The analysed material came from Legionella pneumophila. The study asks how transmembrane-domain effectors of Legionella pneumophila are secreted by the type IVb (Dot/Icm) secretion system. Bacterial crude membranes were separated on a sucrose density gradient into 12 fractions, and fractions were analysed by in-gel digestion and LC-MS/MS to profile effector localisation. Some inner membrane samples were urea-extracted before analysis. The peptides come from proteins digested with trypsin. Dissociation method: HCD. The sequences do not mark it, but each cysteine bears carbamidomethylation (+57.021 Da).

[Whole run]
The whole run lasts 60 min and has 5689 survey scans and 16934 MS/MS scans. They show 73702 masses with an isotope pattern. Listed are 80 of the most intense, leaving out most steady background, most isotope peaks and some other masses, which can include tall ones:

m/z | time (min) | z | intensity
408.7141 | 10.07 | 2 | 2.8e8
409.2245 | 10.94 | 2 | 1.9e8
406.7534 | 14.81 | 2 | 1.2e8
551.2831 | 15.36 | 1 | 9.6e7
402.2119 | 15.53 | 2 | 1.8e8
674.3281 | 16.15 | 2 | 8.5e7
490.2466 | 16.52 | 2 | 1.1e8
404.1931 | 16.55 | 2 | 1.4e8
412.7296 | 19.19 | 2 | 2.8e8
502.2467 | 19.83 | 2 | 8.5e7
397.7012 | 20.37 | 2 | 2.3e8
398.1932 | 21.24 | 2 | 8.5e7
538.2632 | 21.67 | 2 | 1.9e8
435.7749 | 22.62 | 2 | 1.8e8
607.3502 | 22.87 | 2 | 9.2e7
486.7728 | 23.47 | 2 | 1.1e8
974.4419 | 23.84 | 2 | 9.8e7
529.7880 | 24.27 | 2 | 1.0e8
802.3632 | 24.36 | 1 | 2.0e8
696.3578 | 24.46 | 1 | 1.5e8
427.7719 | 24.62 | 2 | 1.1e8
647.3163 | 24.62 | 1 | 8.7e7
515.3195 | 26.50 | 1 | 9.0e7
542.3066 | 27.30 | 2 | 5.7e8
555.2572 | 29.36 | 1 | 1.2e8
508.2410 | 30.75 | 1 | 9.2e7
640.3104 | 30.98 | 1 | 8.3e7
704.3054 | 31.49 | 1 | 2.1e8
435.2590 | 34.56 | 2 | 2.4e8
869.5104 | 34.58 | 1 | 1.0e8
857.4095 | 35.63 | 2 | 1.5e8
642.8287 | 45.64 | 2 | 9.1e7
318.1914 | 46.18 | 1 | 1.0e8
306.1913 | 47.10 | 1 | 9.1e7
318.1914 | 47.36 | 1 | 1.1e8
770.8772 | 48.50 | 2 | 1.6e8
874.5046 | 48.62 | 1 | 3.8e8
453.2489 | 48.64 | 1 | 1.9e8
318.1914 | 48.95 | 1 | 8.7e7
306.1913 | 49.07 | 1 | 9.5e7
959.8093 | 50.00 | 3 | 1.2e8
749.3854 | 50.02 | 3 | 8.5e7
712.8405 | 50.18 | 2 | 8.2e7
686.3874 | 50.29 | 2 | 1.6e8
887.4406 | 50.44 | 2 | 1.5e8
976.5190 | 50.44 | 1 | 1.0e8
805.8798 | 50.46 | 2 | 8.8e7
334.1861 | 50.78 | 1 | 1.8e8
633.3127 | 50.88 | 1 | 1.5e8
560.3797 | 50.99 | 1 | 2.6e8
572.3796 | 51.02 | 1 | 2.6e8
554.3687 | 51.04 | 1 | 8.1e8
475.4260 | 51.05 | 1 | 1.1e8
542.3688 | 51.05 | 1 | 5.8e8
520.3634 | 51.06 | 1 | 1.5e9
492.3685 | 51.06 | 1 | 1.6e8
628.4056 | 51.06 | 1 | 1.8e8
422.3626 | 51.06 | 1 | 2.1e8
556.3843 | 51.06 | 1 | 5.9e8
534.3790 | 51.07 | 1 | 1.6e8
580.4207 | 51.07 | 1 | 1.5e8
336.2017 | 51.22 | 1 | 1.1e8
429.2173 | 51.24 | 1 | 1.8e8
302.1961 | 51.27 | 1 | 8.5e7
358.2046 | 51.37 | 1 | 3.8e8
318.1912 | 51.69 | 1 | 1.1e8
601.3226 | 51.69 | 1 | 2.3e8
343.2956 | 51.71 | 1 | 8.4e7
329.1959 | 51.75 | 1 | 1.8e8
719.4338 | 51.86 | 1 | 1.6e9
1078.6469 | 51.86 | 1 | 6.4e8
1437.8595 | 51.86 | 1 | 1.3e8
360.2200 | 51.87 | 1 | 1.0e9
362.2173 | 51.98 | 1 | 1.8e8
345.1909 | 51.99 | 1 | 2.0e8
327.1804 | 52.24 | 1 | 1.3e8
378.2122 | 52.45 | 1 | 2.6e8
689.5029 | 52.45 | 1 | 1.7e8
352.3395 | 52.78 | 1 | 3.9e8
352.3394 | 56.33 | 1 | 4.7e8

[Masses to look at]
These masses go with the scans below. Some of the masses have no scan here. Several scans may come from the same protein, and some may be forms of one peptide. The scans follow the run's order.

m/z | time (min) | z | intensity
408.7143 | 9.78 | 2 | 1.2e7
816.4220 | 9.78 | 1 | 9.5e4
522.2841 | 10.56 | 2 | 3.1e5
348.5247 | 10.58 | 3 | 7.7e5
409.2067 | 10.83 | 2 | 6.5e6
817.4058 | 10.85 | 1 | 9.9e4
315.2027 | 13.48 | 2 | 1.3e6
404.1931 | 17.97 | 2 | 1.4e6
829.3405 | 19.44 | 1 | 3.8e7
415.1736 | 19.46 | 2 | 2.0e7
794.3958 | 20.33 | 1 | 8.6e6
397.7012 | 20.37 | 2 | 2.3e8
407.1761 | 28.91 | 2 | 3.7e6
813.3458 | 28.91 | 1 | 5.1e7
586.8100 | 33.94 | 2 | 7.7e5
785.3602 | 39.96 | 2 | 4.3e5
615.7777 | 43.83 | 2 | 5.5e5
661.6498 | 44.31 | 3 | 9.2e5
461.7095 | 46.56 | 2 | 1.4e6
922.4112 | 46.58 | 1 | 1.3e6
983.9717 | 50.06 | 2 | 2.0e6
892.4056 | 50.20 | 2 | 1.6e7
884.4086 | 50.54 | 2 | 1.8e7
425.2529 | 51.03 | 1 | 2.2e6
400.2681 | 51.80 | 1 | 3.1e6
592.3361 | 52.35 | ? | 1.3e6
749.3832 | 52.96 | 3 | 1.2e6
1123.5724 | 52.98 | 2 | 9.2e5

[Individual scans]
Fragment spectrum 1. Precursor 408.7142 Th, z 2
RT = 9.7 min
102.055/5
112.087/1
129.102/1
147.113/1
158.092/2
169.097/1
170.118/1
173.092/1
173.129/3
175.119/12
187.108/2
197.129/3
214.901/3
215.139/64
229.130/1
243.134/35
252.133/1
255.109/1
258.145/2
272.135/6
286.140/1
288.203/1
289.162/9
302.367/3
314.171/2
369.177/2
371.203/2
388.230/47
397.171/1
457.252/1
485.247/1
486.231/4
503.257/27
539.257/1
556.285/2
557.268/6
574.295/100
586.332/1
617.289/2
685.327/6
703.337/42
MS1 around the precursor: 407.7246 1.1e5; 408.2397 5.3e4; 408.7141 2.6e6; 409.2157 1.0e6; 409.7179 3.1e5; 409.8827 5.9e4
Rank 1: IEADVNR (high, 99%)
Protein: Major outer membrane protein (lpg2961, Q5ZRC1)
What each peak is: E immonium 102.055; R-NH3 immonium 112.087; y1-NH3 158.092; y1 175.119; a2 215.139; b2 243.134; y4^2 252.133; y2-NH3 272.135; int. ADV 286.140; y2 289.162; b3 314.171; y3-NH3 371.203; y3 388.230; y4-H2O 485.247; y4-NH3 486.231; y4 503.257; y5-H2O 556.285; y5-NH3 557.268; y5 574.295; y6-H2O 685.327; y6 703.337

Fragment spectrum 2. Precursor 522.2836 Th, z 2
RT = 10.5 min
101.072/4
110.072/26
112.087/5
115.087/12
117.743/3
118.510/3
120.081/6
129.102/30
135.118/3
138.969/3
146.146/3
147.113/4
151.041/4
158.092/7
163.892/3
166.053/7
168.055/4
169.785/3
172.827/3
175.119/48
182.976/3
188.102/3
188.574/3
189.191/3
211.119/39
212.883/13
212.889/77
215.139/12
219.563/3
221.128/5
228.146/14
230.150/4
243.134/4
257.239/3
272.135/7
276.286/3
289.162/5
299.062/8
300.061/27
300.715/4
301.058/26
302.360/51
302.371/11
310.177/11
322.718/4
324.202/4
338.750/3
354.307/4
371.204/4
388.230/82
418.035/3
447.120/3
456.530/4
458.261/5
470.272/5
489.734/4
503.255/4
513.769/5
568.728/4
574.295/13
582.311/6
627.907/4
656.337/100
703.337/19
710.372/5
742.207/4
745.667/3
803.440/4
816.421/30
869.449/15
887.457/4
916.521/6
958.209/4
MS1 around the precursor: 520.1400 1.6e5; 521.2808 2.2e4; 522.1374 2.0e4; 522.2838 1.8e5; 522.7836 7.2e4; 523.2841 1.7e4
Against scan 1, this peptide measures about 227.14 Da heavier. The peaks in common include scan 1's y1, y2, y3, y4, y5 and y6. Shifted by that mass: scan 1's b2 to 470.272 (b4 here).
Rank 1: ARIEADVNR (high, 99%)
Protein: Major outer membrane protein (lpg2961, Q5ZRC1)
What each peak is: R-NH3 immonium 112.087; y1-NH3 158.092; y1 175.119; b2-NH3 211.119; int. IE-CO 215.139; b2 228.146; int. IE 243.134; y2-NH3 272.135; y2 289.162; b3-NH3 324.202; y3-NH3 371.204; y3 388.230; b4 470.272; y4 503.255; precursor-NH3^2 513.769; y5 574.295; b6 656.337; y6 703.337; y7 816.421; b8 869.449

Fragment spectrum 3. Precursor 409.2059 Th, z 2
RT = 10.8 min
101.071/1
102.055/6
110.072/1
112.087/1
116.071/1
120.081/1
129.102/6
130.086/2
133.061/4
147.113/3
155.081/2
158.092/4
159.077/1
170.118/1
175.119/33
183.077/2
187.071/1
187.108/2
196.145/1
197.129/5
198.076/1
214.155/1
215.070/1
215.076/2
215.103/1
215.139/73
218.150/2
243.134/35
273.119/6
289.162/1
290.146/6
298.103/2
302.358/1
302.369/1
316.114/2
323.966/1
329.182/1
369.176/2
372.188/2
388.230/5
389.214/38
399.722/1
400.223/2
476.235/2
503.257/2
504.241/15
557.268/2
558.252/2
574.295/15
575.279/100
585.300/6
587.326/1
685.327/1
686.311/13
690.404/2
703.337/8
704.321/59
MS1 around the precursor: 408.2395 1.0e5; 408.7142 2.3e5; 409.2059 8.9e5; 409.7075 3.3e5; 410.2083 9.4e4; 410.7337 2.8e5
Compared with scan 1, the neutral mass is about 0.98 Da heavier. Shared peaks include that scan's b2 and y1. Moved by the same mass: that scan's y2 to 290.146, y3 to 389.214, y4 to 504.241, y5 to 575.279, y6 to 704.321.
Rank 1: IEADVN[Deamidated]R (high, 99%)
Protein: Major outer membrane protein (lpg2961, Q5ZRC1)
What each peak is: E immonium 102.055; R-NH3 immonium 112.087; y1-NH3 158.092; int. AD-CO 159.077; y1 175.119; int. AD 187.071; int. DV-CO 187.108; int. DV 215.103; a2 215.139; b2 243.134; y2-NH3 273.119; y2 290.146; int. EAD-H2O 298.103; int. EAD 316.114; y3-NH3 372.188; y3 389.214; y4 504.241; y5-H2O 557.268; y5-NH3 558.252; y5 575.279; y6-H2O 686.311; y6 704.321

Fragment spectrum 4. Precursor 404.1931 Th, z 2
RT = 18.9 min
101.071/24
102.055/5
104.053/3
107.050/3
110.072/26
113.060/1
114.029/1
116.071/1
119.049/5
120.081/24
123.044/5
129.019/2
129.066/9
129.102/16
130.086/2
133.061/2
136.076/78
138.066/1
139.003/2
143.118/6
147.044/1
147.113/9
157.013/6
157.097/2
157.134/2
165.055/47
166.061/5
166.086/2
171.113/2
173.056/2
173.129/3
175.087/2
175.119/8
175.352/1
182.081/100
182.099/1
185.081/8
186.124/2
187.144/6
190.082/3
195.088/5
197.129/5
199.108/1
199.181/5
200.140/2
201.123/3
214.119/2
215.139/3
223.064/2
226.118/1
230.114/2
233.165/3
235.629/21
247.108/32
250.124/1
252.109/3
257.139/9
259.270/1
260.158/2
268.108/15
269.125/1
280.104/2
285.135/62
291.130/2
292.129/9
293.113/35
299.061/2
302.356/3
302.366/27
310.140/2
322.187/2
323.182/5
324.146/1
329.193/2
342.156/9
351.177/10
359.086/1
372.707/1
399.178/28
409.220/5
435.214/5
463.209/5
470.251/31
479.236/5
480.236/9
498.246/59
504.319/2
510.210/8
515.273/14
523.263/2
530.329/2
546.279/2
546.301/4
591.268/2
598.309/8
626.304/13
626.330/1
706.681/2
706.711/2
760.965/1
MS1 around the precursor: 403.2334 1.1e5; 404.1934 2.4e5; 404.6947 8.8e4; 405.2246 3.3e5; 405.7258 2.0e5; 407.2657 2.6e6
Rank 1: FHGGVQY (fairly high, 95%)
Protein: Major outer membrane protein (lpg2961, Q5ZRC1)
What each peak is: Q immonium 101.071; H immonium 110.072; F immonium 120.081; int. GV-CO 129.102; Y immonium 136.076; int. GV 157.097; y1 182.081; int. HG 195.088; int. GGV 214.119; int. HGG 252.109; a2 257.139; b2 285.135; y2-H2O 292.129; y2-NH3 293.113; y2 310.140; b3-H2O 324.146; b3 342.156; int. HGGV 351.177; b4 399.178; a5 470.251; b5-H2O 480.236; b5 498.246; a6 598.309; b6 626.304

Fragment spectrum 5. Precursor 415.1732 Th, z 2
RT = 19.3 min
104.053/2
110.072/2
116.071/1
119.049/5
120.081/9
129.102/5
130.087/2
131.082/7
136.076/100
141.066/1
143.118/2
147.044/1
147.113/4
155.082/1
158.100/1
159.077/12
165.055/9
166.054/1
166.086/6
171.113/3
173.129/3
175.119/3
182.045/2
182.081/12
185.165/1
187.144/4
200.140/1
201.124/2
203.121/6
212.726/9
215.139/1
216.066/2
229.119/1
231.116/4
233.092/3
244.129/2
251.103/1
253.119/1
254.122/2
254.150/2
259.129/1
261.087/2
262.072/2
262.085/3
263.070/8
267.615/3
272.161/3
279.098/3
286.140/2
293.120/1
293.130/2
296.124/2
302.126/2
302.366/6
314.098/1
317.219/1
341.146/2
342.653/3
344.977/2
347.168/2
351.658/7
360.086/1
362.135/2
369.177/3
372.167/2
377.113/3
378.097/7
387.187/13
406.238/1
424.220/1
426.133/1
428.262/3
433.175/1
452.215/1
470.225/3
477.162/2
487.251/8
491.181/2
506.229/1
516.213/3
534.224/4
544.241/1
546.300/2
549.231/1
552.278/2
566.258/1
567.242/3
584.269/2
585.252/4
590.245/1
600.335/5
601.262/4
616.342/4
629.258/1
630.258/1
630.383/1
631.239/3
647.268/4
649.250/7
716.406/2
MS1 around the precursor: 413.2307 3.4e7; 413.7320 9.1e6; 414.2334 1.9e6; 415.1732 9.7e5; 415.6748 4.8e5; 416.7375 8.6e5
Rank 1: TGLDM[Oxidation]NY (high, 98%)
Protein: Major outer membrane protein (lpg2961, Q5ZRC1)
What each peak is: M immonium 104.053; a2 131.082; Y immonium 136.076; b2-H2O 141.066; int. GL-CO 143.118; b2 159.077; int. GL 171.113; y1 182.081; int. LD-CO 201.124; int. LD 229.119; b3-H2O 254.150; int. M[Oxidation]N 262.085; int. DM[Oxidation] 263.070; b3 272.161; y2-NH3 279.098; int. GLD 286.140; y2 296.124; b4-H2O 369.177; int. DM[Oxidation]N 377.113; b4 387.187; y3-NH3 426.133; int. GLDM[Oxidation] 433.175; b5-CH4SO 470.225; a5 506.229; b5-H2O 516.213; b5 534.224; b6-CH4SO 584.269; b6-H2O 630.258; b6-NH3 631.239

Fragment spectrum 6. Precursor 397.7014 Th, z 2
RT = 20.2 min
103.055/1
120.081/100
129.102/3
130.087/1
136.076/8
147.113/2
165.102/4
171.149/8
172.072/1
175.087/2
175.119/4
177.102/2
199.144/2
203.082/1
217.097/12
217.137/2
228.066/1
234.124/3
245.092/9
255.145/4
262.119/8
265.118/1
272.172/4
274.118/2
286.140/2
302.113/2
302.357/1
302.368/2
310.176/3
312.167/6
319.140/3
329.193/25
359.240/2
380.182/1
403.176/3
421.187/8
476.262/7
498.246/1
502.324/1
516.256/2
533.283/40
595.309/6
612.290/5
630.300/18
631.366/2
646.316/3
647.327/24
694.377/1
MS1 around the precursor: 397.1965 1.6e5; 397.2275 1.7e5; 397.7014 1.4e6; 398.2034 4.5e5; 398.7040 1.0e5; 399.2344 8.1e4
Rank 1: FNGFGPR (high, 99%)
Protein: Major outer membrane protein (lpg2961, Q5ZRC1)
What each peak is: F immonium 120.081; int. NG 172.072; y1 175.119; a2 234.124; b2-NH3 245.092; y2-NH3 255.145; b2 262.119; y2 272.172; b3-NH3 302.113; y3-NH3 312.167; b3 319.140; y3 329.193; y4 476.262; y5-NH3 516.256; y5 533.283; y6-NH3 630.300; y6 647.327

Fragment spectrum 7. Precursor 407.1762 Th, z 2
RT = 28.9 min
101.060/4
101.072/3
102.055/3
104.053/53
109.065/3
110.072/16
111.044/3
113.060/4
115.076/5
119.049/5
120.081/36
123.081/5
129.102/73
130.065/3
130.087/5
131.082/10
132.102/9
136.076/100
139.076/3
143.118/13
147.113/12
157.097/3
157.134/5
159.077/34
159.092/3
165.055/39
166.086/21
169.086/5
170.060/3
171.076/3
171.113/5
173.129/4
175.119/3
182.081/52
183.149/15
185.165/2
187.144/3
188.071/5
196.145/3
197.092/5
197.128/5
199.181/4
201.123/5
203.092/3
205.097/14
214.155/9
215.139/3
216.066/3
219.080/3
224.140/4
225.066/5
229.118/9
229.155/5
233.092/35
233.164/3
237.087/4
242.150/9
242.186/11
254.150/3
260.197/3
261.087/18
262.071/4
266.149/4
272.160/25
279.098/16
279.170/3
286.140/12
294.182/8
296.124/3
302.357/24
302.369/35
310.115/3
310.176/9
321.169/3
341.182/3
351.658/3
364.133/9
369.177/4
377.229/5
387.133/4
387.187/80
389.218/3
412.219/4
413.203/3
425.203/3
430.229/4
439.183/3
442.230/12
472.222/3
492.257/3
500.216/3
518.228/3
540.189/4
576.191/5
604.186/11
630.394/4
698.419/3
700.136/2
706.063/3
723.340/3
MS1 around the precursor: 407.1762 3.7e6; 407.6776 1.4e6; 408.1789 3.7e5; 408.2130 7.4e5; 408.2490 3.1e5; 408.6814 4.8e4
Relative to scan 5, this peptide measures about 15.99 Da lighter. Shared peaks include that scan's b2, b3, b4, y1 and y2. Moved by the same mass: scan 5's b5 to 518.228.
Rank 1: TGLDMNY (fairly high, 95%)
Protein: Major outer membrane protein (lpg2961, Q5ZRC1)
What each peak is: M immonium 104.053; a2 131.082; Y immonium 136.076; b2 159.077; y1 182.081; b3-H2O 254.150; b3 272.160; y2-NH3 279.098; int. GLD 286.140; y2 296.124; b4-H2O 369.177; b4 387.187; b5-H2O 500.216; b5 518.228

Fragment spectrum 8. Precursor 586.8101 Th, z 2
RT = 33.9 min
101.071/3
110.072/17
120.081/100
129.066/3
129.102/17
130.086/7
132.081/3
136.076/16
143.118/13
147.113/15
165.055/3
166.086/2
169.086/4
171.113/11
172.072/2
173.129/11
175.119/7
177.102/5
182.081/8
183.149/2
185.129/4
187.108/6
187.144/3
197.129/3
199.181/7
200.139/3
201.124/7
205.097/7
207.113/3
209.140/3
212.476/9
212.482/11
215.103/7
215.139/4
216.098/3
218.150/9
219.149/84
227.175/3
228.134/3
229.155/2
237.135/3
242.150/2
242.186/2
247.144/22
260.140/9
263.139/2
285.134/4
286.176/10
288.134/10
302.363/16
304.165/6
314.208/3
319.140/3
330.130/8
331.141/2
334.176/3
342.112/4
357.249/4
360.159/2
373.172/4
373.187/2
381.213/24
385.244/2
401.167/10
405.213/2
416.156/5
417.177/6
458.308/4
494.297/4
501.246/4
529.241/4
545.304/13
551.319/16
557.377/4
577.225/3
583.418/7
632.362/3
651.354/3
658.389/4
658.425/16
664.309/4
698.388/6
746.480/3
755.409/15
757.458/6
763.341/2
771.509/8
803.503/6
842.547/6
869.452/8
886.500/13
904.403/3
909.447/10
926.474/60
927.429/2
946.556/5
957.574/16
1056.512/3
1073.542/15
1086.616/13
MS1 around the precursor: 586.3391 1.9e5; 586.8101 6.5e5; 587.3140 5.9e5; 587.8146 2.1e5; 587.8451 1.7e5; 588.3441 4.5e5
Rank 1: VFGNGFGIYAK (high, 99%)
Protein: Major outer membrane protein (lpg2961, Q5ZRC1)
What each peak is: F immonium 120.081; y1-H2O 129.102; y1-NH3 130.086; Y immonium 136.076; int. GI-CO 143.118; y1 147.113; int. GI 171.113; int. GN 172.072; int. FG-CO 177.102; y2-H2O 200.139; y2-NH3 201.124; int. FG 205.097; y2 218.150; a2 219.149; b2 247.144; b3 304.165; int. FGN 319.140; int. GIY 334.176; y3 381.213; int. GIYA 405.213; y4 494.297; y5 551.319; y6 698.388; y7 755.409; y8 869.452; y9-NH3 909.447; y9 926.474; y10-NH3 1056.512; y10 1073.542

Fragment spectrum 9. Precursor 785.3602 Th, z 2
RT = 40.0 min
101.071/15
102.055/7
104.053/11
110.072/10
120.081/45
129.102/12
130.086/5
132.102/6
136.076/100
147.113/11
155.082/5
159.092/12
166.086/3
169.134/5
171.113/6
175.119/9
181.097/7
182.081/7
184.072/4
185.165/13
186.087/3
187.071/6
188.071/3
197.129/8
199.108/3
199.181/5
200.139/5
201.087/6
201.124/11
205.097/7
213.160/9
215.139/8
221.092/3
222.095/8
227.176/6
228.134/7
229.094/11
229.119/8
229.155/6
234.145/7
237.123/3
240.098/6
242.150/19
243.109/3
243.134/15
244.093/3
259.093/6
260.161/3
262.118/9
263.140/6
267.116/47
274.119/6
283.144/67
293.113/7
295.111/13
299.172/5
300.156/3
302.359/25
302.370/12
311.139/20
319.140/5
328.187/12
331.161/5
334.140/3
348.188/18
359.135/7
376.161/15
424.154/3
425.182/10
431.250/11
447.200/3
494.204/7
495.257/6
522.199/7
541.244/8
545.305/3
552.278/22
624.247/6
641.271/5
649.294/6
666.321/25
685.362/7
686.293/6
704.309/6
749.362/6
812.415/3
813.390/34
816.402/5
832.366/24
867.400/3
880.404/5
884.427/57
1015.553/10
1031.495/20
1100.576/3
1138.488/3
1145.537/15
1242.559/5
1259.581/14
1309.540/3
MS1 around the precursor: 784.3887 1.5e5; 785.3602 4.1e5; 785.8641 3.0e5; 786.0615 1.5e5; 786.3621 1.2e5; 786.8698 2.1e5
Rank 1: YFNNFAFNGFNSK (high, 99%)
Protein: Major outer membrane protein (lpg2961, Q5ZRC1)
What each peak is: F immonium 120.081; y1-H2O 129.102; y1-NH3 130.086; Y immonium 136.076; y1 147.113; int. GF 205.097; int. NN 229.094; y2 234.145; int. FN 262.118; a2 283.144; b2 311.139; int. FNG 319.140; y3-NH3 331.161; y3 348.188; int. FNN 376.161; b3 425.182; int. NNFA 447.200; y4 495.257; b4-NH3 522.199; y5 552.278; y6-NH3 649.294; y6 666.321; b5 686.293; y7 813.390; y8-NH3 867.400; y8 884.427; y9 1031.495; y10 1145.537; y11-NH3 1242.559; y11 1259.581

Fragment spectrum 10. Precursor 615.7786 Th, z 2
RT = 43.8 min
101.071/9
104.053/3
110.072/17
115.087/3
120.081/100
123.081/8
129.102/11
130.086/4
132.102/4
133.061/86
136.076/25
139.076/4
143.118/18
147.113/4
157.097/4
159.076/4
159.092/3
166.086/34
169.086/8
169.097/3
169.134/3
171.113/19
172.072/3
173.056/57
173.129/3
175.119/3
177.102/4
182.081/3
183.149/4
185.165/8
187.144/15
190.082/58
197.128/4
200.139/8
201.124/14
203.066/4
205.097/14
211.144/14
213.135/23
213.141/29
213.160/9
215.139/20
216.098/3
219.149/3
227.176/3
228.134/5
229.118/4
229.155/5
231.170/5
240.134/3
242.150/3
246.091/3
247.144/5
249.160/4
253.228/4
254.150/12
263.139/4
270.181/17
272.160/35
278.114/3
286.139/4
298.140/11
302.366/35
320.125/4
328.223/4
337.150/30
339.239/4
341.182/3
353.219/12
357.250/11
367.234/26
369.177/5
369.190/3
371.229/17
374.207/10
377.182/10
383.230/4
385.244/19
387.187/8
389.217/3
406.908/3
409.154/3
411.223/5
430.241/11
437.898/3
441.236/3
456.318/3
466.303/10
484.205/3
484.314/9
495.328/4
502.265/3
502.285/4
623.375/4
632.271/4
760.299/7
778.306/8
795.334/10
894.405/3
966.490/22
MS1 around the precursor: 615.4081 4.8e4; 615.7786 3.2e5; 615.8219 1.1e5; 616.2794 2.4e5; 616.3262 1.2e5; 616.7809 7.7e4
Compared with scan 7, this peptide measures about 417.20 Da heavier. Shared peaks include that scan's b2, b3 and b4.
Rank 1: TGLDMNYVFGN (high, 99%)
Protein: Major outer membrane protein (lpg2961, Q5ZRC1)
What each peak is: M immonium 104.053; F immonium 120.081; y1 133.061; Y immonium 136.076; b2 159.076; y2-H2O 172.072; y2-NH3 173.056; y2 190.082; b3-H2O 254.150; b3 272.160; int. GLD 286.139; y3-NH3 320.125; y3 337.150; b4-H2O 369.177; int. NYV 377.182; b4 387.187; int. MNY 409.154; b6 632.271; b7-NH3 778.306; b7 795.334; b8 894.405

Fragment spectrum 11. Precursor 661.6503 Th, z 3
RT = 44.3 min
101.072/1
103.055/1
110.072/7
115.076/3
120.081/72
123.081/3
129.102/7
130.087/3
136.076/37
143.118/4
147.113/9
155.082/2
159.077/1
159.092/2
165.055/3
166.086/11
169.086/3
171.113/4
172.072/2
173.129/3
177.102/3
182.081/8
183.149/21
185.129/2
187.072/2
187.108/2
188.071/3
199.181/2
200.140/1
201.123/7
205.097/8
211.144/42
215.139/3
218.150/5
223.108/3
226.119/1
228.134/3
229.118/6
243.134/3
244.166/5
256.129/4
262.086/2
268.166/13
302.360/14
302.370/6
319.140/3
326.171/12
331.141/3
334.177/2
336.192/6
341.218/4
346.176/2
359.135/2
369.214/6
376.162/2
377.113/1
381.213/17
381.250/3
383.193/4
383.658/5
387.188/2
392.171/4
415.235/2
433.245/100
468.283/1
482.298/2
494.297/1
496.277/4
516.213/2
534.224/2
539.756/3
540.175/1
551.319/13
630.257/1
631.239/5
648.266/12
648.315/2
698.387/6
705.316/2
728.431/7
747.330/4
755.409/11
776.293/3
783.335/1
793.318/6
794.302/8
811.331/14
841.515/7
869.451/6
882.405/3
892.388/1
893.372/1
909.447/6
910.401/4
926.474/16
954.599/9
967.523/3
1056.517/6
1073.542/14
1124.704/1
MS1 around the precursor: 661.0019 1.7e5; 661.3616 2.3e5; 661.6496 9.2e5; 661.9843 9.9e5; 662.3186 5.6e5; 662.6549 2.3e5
Relative to scan 5, the neutral mass is about 1153.60 Da heavier. The peaks in common include scan 5's b2, b4 and b5.
Rank 1: TGLDM[Oxidation]NYVFGNGFGIYAK (high, 99%)
Protein: Major outer membrane protein (lpg2961, Q5ZRC1)
What each peak is: F immonium 120.081; y1-H2O 129.102; y1-NH3 130.087; Y immonium 136.076; int. GL-CO 143.118; y1 147.113; b2 159.077; int. GL 171.113; int. GN 172.072; int. FG-CO 177.102; y2-H2O 200.140; y2-NH3 201.123; int. FG 205.097; y2 218.150; int. LD 229.118; a3 244.166; int. M[Oxidation]N 262.086; int. FGN 319.140; int. GIY 334.177; int. FGNG 376.162; int. DM[Oxidation]N 377.113; y3 381.213; b4 387.188; y4 494.297; b5-H2O 516.213; b5 534.224; int. DM[Oxidation]NY 540.175; y5 551.319; b6-H2O 630.257; b6-NH3 631.239; b6 648.266; y6 698.387; b7-CH4SO 747.330; y7 755.409; a7 783.335; b7-H2O 793.318; b7-NH3 794.302; b7 811.331; y8 869.451; a8 882.405; b8-H2O 892.388; b8-NH3 893.372; y9-NH3 909.447; b8 910.401; y9 926.474; y10-NH3 1056.517; y10 1073.542

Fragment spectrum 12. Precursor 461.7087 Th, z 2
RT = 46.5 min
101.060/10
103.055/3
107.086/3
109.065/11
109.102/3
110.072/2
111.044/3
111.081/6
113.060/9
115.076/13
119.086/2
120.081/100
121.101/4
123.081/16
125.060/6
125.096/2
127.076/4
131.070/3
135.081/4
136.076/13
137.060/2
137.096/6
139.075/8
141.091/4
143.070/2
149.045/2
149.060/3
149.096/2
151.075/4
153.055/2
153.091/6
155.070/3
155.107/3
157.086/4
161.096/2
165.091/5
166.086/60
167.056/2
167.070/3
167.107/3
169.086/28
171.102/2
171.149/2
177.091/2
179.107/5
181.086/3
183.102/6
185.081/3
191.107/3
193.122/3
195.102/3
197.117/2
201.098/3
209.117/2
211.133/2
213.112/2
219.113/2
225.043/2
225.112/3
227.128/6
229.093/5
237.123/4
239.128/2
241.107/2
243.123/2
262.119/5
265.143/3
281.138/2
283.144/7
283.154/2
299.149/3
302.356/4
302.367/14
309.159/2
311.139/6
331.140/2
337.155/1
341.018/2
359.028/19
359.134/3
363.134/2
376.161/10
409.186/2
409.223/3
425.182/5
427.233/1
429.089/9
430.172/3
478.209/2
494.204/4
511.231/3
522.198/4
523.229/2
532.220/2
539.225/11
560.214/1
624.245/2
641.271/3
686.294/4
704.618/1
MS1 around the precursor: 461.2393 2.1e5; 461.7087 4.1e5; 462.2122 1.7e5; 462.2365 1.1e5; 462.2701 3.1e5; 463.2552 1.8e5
Compared with scan 9, this peptide measures about 647.30 Da lighter. Shared peaks include that scan's b2, b3 and b5. Shifted by that mass: that scan's y7 to 166.086 (y1 here), y8 to 237.123 (y2 here).
Rank 1: YFNNFAF (fairly high, 95%)
Protein: Major outer membrane protein (lpg2961, Q5ZRC1)
What each peak is: F immonium 120.081; Y immonium 136.076; y1 166.086; y2-H2O 219.113; y2 237.123; a2 283.144; b2 311.139; int. FNN 376.161; b3 425.182; a4 511.231; b4-NH3 522.198; int. FNNF 523.229; b4 539.225; b5 686.294

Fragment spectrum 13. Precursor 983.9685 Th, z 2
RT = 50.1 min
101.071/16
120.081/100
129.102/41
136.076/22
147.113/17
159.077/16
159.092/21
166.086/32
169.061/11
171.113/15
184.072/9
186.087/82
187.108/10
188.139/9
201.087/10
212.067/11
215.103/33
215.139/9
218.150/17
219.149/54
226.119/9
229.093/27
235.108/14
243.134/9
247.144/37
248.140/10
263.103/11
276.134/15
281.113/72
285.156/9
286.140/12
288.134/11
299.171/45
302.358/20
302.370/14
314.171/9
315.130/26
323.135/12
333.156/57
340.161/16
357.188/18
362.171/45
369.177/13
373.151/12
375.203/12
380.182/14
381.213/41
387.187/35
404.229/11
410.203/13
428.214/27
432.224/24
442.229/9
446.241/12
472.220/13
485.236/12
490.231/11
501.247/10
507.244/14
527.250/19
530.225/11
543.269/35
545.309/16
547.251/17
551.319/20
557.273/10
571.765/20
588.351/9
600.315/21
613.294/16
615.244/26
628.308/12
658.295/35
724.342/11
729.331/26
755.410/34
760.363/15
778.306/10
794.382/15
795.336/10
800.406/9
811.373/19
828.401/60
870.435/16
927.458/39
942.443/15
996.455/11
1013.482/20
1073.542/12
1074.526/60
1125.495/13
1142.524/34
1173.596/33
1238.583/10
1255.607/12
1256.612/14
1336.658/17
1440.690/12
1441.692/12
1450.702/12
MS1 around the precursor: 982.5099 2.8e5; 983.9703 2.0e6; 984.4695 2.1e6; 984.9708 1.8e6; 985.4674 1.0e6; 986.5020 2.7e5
Against scan 11, this peptide measures about 16.01 Da lighter. Recurring here: scan 11's b2, b4, y1, y2, y3, y5, y7 and y10. Moved by the same mass: that scan's b7 to 795.336.
Rank 1: TGLDMNYVFGNGFGIYAK (fairly high, 90%)
Protein: Major outer membrane protein (lpg2961, Q5ZRC1)
What each peak is: F immonium 120.081; y1-H2O 129.102; Y immonium 136.076; y1 147.113; b2 159.077; y2 218.150; b4-H2O 369.177; y3 381.213; b4 387.187; y5 551.319; b6-NH3 615.244; y7 755.410; b7-NH3 778.306; b7 795.336; y10 1073.542

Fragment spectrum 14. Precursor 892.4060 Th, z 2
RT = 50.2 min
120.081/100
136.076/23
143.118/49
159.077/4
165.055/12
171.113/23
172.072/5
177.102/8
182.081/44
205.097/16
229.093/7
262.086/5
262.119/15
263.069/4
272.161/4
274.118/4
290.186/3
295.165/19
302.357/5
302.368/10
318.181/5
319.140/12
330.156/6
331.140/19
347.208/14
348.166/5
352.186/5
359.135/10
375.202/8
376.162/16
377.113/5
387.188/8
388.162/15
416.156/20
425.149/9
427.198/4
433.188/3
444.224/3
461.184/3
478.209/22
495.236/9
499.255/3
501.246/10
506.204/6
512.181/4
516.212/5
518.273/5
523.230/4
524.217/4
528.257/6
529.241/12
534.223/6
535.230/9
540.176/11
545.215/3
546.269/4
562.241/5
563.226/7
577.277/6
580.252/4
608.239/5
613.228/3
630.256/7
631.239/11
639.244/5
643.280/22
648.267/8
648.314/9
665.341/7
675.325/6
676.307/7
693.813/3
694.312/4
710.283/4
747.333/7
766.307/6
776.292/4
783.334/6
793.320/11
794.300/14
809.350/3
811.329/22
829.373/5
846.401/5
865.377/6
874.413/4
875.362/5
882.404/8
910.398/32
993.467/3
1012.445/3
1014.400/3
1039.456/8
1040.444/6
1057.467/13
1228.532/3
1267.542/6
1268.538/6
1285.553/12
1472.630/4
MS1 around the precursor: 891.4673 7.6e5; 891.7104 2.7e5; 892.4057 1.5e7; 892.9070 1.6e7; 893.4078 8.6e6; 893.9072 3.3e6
Compared with scan 11, this peptide measures about 199.13 Da lighter. Recurring here: scan 11's b2, b4, b5, b6, b7 and b8. Shifted by that mass: scan 11's y3 to 182.081 (y1 here), y4 to 295.165 (y2 here), y5 to 352.186 (y3 here), y6 to 499.255 (y4 here), y10 to 874.413 (y8 here).
Rank 1: TGLDM[Oxidation]NYVFGNGFGIY (high, 99%)
Protein: Major outer membrane protein (lpg2961, Q5ZRC1)
What each peak is: F immonium 120.081; Y immonium 136.076; b2 159.077; y1 182.081; int. GNG 229.093; int. GFG 262.119; b3 272.161; y2 295.165; int. FGI 318.181; int. FGN 319.140; y3 352.186; int. GFGI 375.202; int. FGNG 376.162; int. DM[Oxidation]N 377.113; b4 387.188; int. M[Oxidation]NY 425.149; y4 499.255; b5-H2O 516.212; int. M[Oxidation]NYV 524.217; b5 534.223; int. DM[Oxidation]NY 540.176; b6-H2O 630.256; b6-NH3 631.239; b6 648.267; b7-CH4SO 747.333; a7 783.334; b7-H2O 793.320; b7-NH3 794.300; b7 811.329; b8-CH4SO 846.401; y8 874.413; a8 882.404; b8 910.398; b9-CH4SO 993.467; b9-H2O 1039.456; b9-NH3 1040.444; b9 1057.467; b11 1228.532; b12-H2O 1267.542; b12-H2O iso1 1268.538; b12 1285.553

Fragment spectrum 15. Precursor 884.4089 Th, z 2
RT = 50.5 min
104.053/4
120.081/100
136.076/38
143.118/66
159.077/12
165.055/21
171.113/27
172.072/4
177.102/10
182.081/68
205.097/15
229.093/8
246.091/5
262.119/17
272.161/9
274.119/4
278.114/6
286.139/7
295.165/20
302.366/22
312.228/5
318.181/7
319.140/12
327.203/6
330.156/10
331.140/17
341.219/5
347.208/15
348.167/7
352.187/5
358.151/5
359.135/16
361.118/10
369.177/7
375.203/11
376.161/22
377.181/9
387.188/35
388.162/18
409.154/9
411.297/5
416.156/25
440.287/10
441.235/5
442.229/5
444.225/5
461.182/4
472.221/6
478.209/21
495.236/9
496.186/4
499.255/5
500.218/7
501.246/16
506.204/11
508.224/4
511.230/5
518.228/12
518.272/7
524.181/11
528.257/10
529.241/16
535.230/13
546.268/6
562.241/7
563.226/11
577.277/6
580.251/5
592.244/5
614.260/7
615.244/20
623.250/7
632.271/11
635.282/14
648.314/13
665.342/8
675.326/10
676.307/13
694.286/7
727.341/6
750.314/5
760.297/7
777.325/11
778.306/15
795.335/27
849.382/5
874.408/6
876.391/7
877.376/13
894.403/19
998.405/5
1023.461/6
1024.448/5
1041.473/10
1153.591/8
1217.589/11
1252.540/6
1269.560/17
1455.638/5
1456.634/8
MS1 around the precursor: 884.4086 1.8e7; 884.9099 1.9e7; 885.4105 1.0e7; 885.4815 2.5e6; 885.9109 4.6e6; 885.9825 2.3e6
Relative to scan 14, the neutral mass is about 15.99 Da lighter. Recurring here: scan 14's b2, b3, b4, y1, y2, y3, y4 and y8. Moved by the same mass: that scan's b5 to 518.228, b6 to 632.271, b7 to 795.335, b8 to 894.403, b9 to 1041.473.
Rank 1: TGLDMNYVFGNGFGIY (high, 99%)
Protein: Major outer membrane protein (lpg2961, Q5ZRC1)
What each peak is: M immonium 104.053; F immonium 120.081; Y immonium 136.076; int. GL-CO 143.118; b2 159.077; int. GL 171.113; int. GN 172.072; int. FG-CO 177.102; y1 182.081; int. FG 205.097; int. GNG 229.093; int. MN 246.091; int. GFG 262.119; b3 272.161; int. NY 278.114; int. GLD 286.139; y2 295.165; int. FGI 318.181; int. FGN 319.140; y3 352.187; int. DMN 361.118; b4-H2O 369.177; int. GFGI 375.203; int. FGNG 376.161; int. NYV 377.181; b4 387.188; int. MNY 409.154; y4 499.255; b5-H2O 500.218; int. MNYV 508.224; b5 518.228; int. DMNY 524.181; b6-H2O 614.260; b6-NH3 615.244; b6 632.271; y7 727.341; b7-H2O 777.325; b7-NH3 778.306; b7 795.335; y8 874.408; b8-H2O 876.391; b8-NH3 877.376; b8 894.403; b9-H2O 1023.461; b9-NH3 1024.448; b9 1041.473; b12-NH3 1252.540; b12 1269.560; b14-H2O 1455.638; b14-NH3 1456.634

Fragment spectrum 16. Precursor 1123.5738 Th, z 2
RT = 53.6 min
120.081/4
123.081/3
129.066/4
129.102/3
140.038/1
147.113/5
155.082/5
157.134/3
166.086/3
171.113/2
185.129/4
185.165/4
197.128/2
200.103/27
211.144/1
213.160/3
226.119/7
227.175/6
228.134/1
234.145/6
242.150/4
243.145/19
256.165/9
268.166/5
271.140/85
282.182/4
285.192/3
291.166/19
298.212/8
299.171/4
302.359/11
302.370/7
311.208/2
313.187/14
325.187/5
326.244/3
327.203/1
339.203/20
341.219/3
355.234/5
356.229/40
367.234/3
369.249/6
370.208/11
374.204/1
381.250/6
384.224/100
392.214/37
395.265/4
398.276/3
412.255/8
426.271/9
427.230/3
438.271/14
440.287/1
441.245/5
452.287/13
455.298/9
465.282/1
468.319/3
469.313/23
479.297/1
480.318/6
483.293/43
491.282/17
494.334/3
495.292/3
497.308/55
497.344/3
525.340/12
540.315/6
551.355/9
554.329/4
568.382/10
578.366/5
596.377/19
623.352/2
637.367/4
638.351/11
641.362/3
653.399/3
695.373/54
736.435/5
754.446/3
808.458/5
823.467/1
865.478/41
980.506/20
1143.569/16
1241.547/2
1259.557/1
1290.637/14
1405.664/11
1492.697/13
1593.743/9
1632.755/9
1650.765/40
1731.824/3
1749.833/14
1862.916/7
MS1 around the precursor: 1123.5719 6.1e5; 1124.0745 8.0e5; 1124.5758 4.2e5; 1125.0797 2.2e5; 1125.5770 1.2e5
Rank 1: GAAAILVGTSDFYDGIGFVTGSK (high, 99%)
Protein: Major outer membrane protein (lpg2961, Q5ZRC1)
What each peak is: F immonium 120.081; b2 129.066; y1-H2O 129.102; y1 147.113; int. AI-CO 157.134; int. GI 171.113; int. AI 185.129; int. LV-CO 185.165; b3 200.103; int. LV 213.160; int. IL 227.175; int. GIG 228.134; y2 234.145; a4 243.145; int. AAI 256.165; b4 271.140; y3 291.166; int. AIL 298.212; int. ILV 326.244; int. AAAI 327.203; a5 356.229; int. AAIL 369.249; y4-H2O 374.204; b5 384.224; y4 392.214; a6 469.313; b6-H2O 479.297; y5 491.282; b6 497.308; a7 568.382; b7-H2O 578.366; b7 596.377; y6 638.351; b8 653.399; y7 695.373; b9-H2O 736.435; b9 754.446; y8 808.458; b10-H2O 823.467; y9 865.478; y10 980.506; y11 1143.569; y12 1290.637; y13 1405.664; y14 1492.697; y15 1593.743; y16-H2O 1632.755; y16 1650.765; y17-H2O 1731.824; y17 1749.833; y18 1862.916

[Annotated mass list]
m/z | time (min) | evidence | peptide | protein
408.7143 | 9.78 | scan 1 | IEADVNR | Major outer membrane protein (Q5ZRC1)
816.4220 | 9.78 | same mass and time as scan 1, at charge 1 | IEADVNR | Major outer membrane protein (Q5ZRC1)
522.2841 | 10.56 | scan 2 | ARIEADVNR | Major outer membrane protein (Q5ZRC1)
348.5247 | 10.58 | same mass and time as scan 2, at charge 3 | ARIEADVNR | Major outer membrane protein (Q5ZRC1)
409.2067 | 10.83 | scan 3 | IEADVN[Deamidated]R | Major outer membrane protein (Q5ZRC1)
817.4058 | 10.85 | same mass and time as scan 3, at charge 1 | IEADVN[Deamidated]R | Major outer membrane protein (Q5ZRC1)
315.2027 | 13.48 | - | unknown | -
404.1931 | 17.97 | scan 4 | FHGGVQY | Major outer membrane protein (Q5ZRC1)
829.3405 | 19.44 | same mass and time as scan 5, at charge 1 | TGLDM[Oxidation]NY | Major outer membrane protein (Q5ZRC1)
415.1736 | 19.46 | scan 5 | TGLDM[Oxidation]NY | Major outer membrane protein (Q5ZRC1)
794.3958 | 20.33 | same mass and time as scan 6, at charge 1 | FNGFGPR | Major outer membrane protein (Q5ZRC1)
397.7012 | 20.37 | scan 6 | FNGFGPR | Major outer membrane protein (Q5ZRC1)
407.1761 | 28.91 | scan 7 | TGLDMNY | Major outer membrane protein (Q5ZRC1)
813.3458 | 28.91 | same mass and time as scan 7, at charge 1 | TGLDMNY | Major outer membrane protein (Q5ZRC1)
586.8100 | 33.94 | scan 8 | VFGNGFGIYAK | Major outer membrane protein (Q5ZRC1)
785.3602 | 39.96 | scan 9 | YFNNFAFNGFNSK | Major outer membrane protein (Q5ZRC1)
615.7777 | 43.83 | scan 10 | TGLDMNYVFGN | Major outer membrane protein (Q5ZRC1)
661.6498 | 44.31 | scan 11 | TGLDM[Oxidation]NYVFGNGFGIYAK | Major outer membrane protein (Q5ZRC1)
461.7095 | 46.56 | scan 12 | YFNNFAF | Major outer membrane protein (Q5ZRC1)
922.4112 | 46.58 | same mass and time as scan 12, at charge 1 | YFNNFAF | Major outer membrane protein (Q5ZRC1)
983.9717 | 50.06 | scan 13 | TGLDMNYVFGNGFGIYAK | Major outer membrane protein (Q5ZRC1)
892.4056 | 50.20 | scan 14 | TGLDM[Oxidation]NYVFGNGFGIY | Major outer membrane protein (Q5ZRC1)
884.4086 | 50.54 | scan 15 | TGLDMNYVFGNGFGIY | Major outer membrane protein (Q5ZRC1)
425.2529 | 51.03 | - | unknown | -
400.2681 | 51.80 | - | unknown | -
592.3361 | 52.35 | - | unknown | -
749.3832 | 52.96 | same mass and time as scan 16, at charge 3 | GAAAILVGTSDFYDGIGFVTGSK | Major outer membrane protein (Q5ZRC1)
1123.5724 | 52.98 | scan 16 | GAAAILVGTSDFYDGIGFVTGSK | Major outer membrane protein (Q5ZRC1)

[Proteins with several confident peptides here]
- Scans 1, 2, 3, 4, 5, 6, 7, 8, 9, 10, 11, 12, 13, 14, 15 and 16: 12 peptides of Major outer membrane protein (lpg2961, Q5ZRC1). These scans cover residues 146-222 of its 288 residues.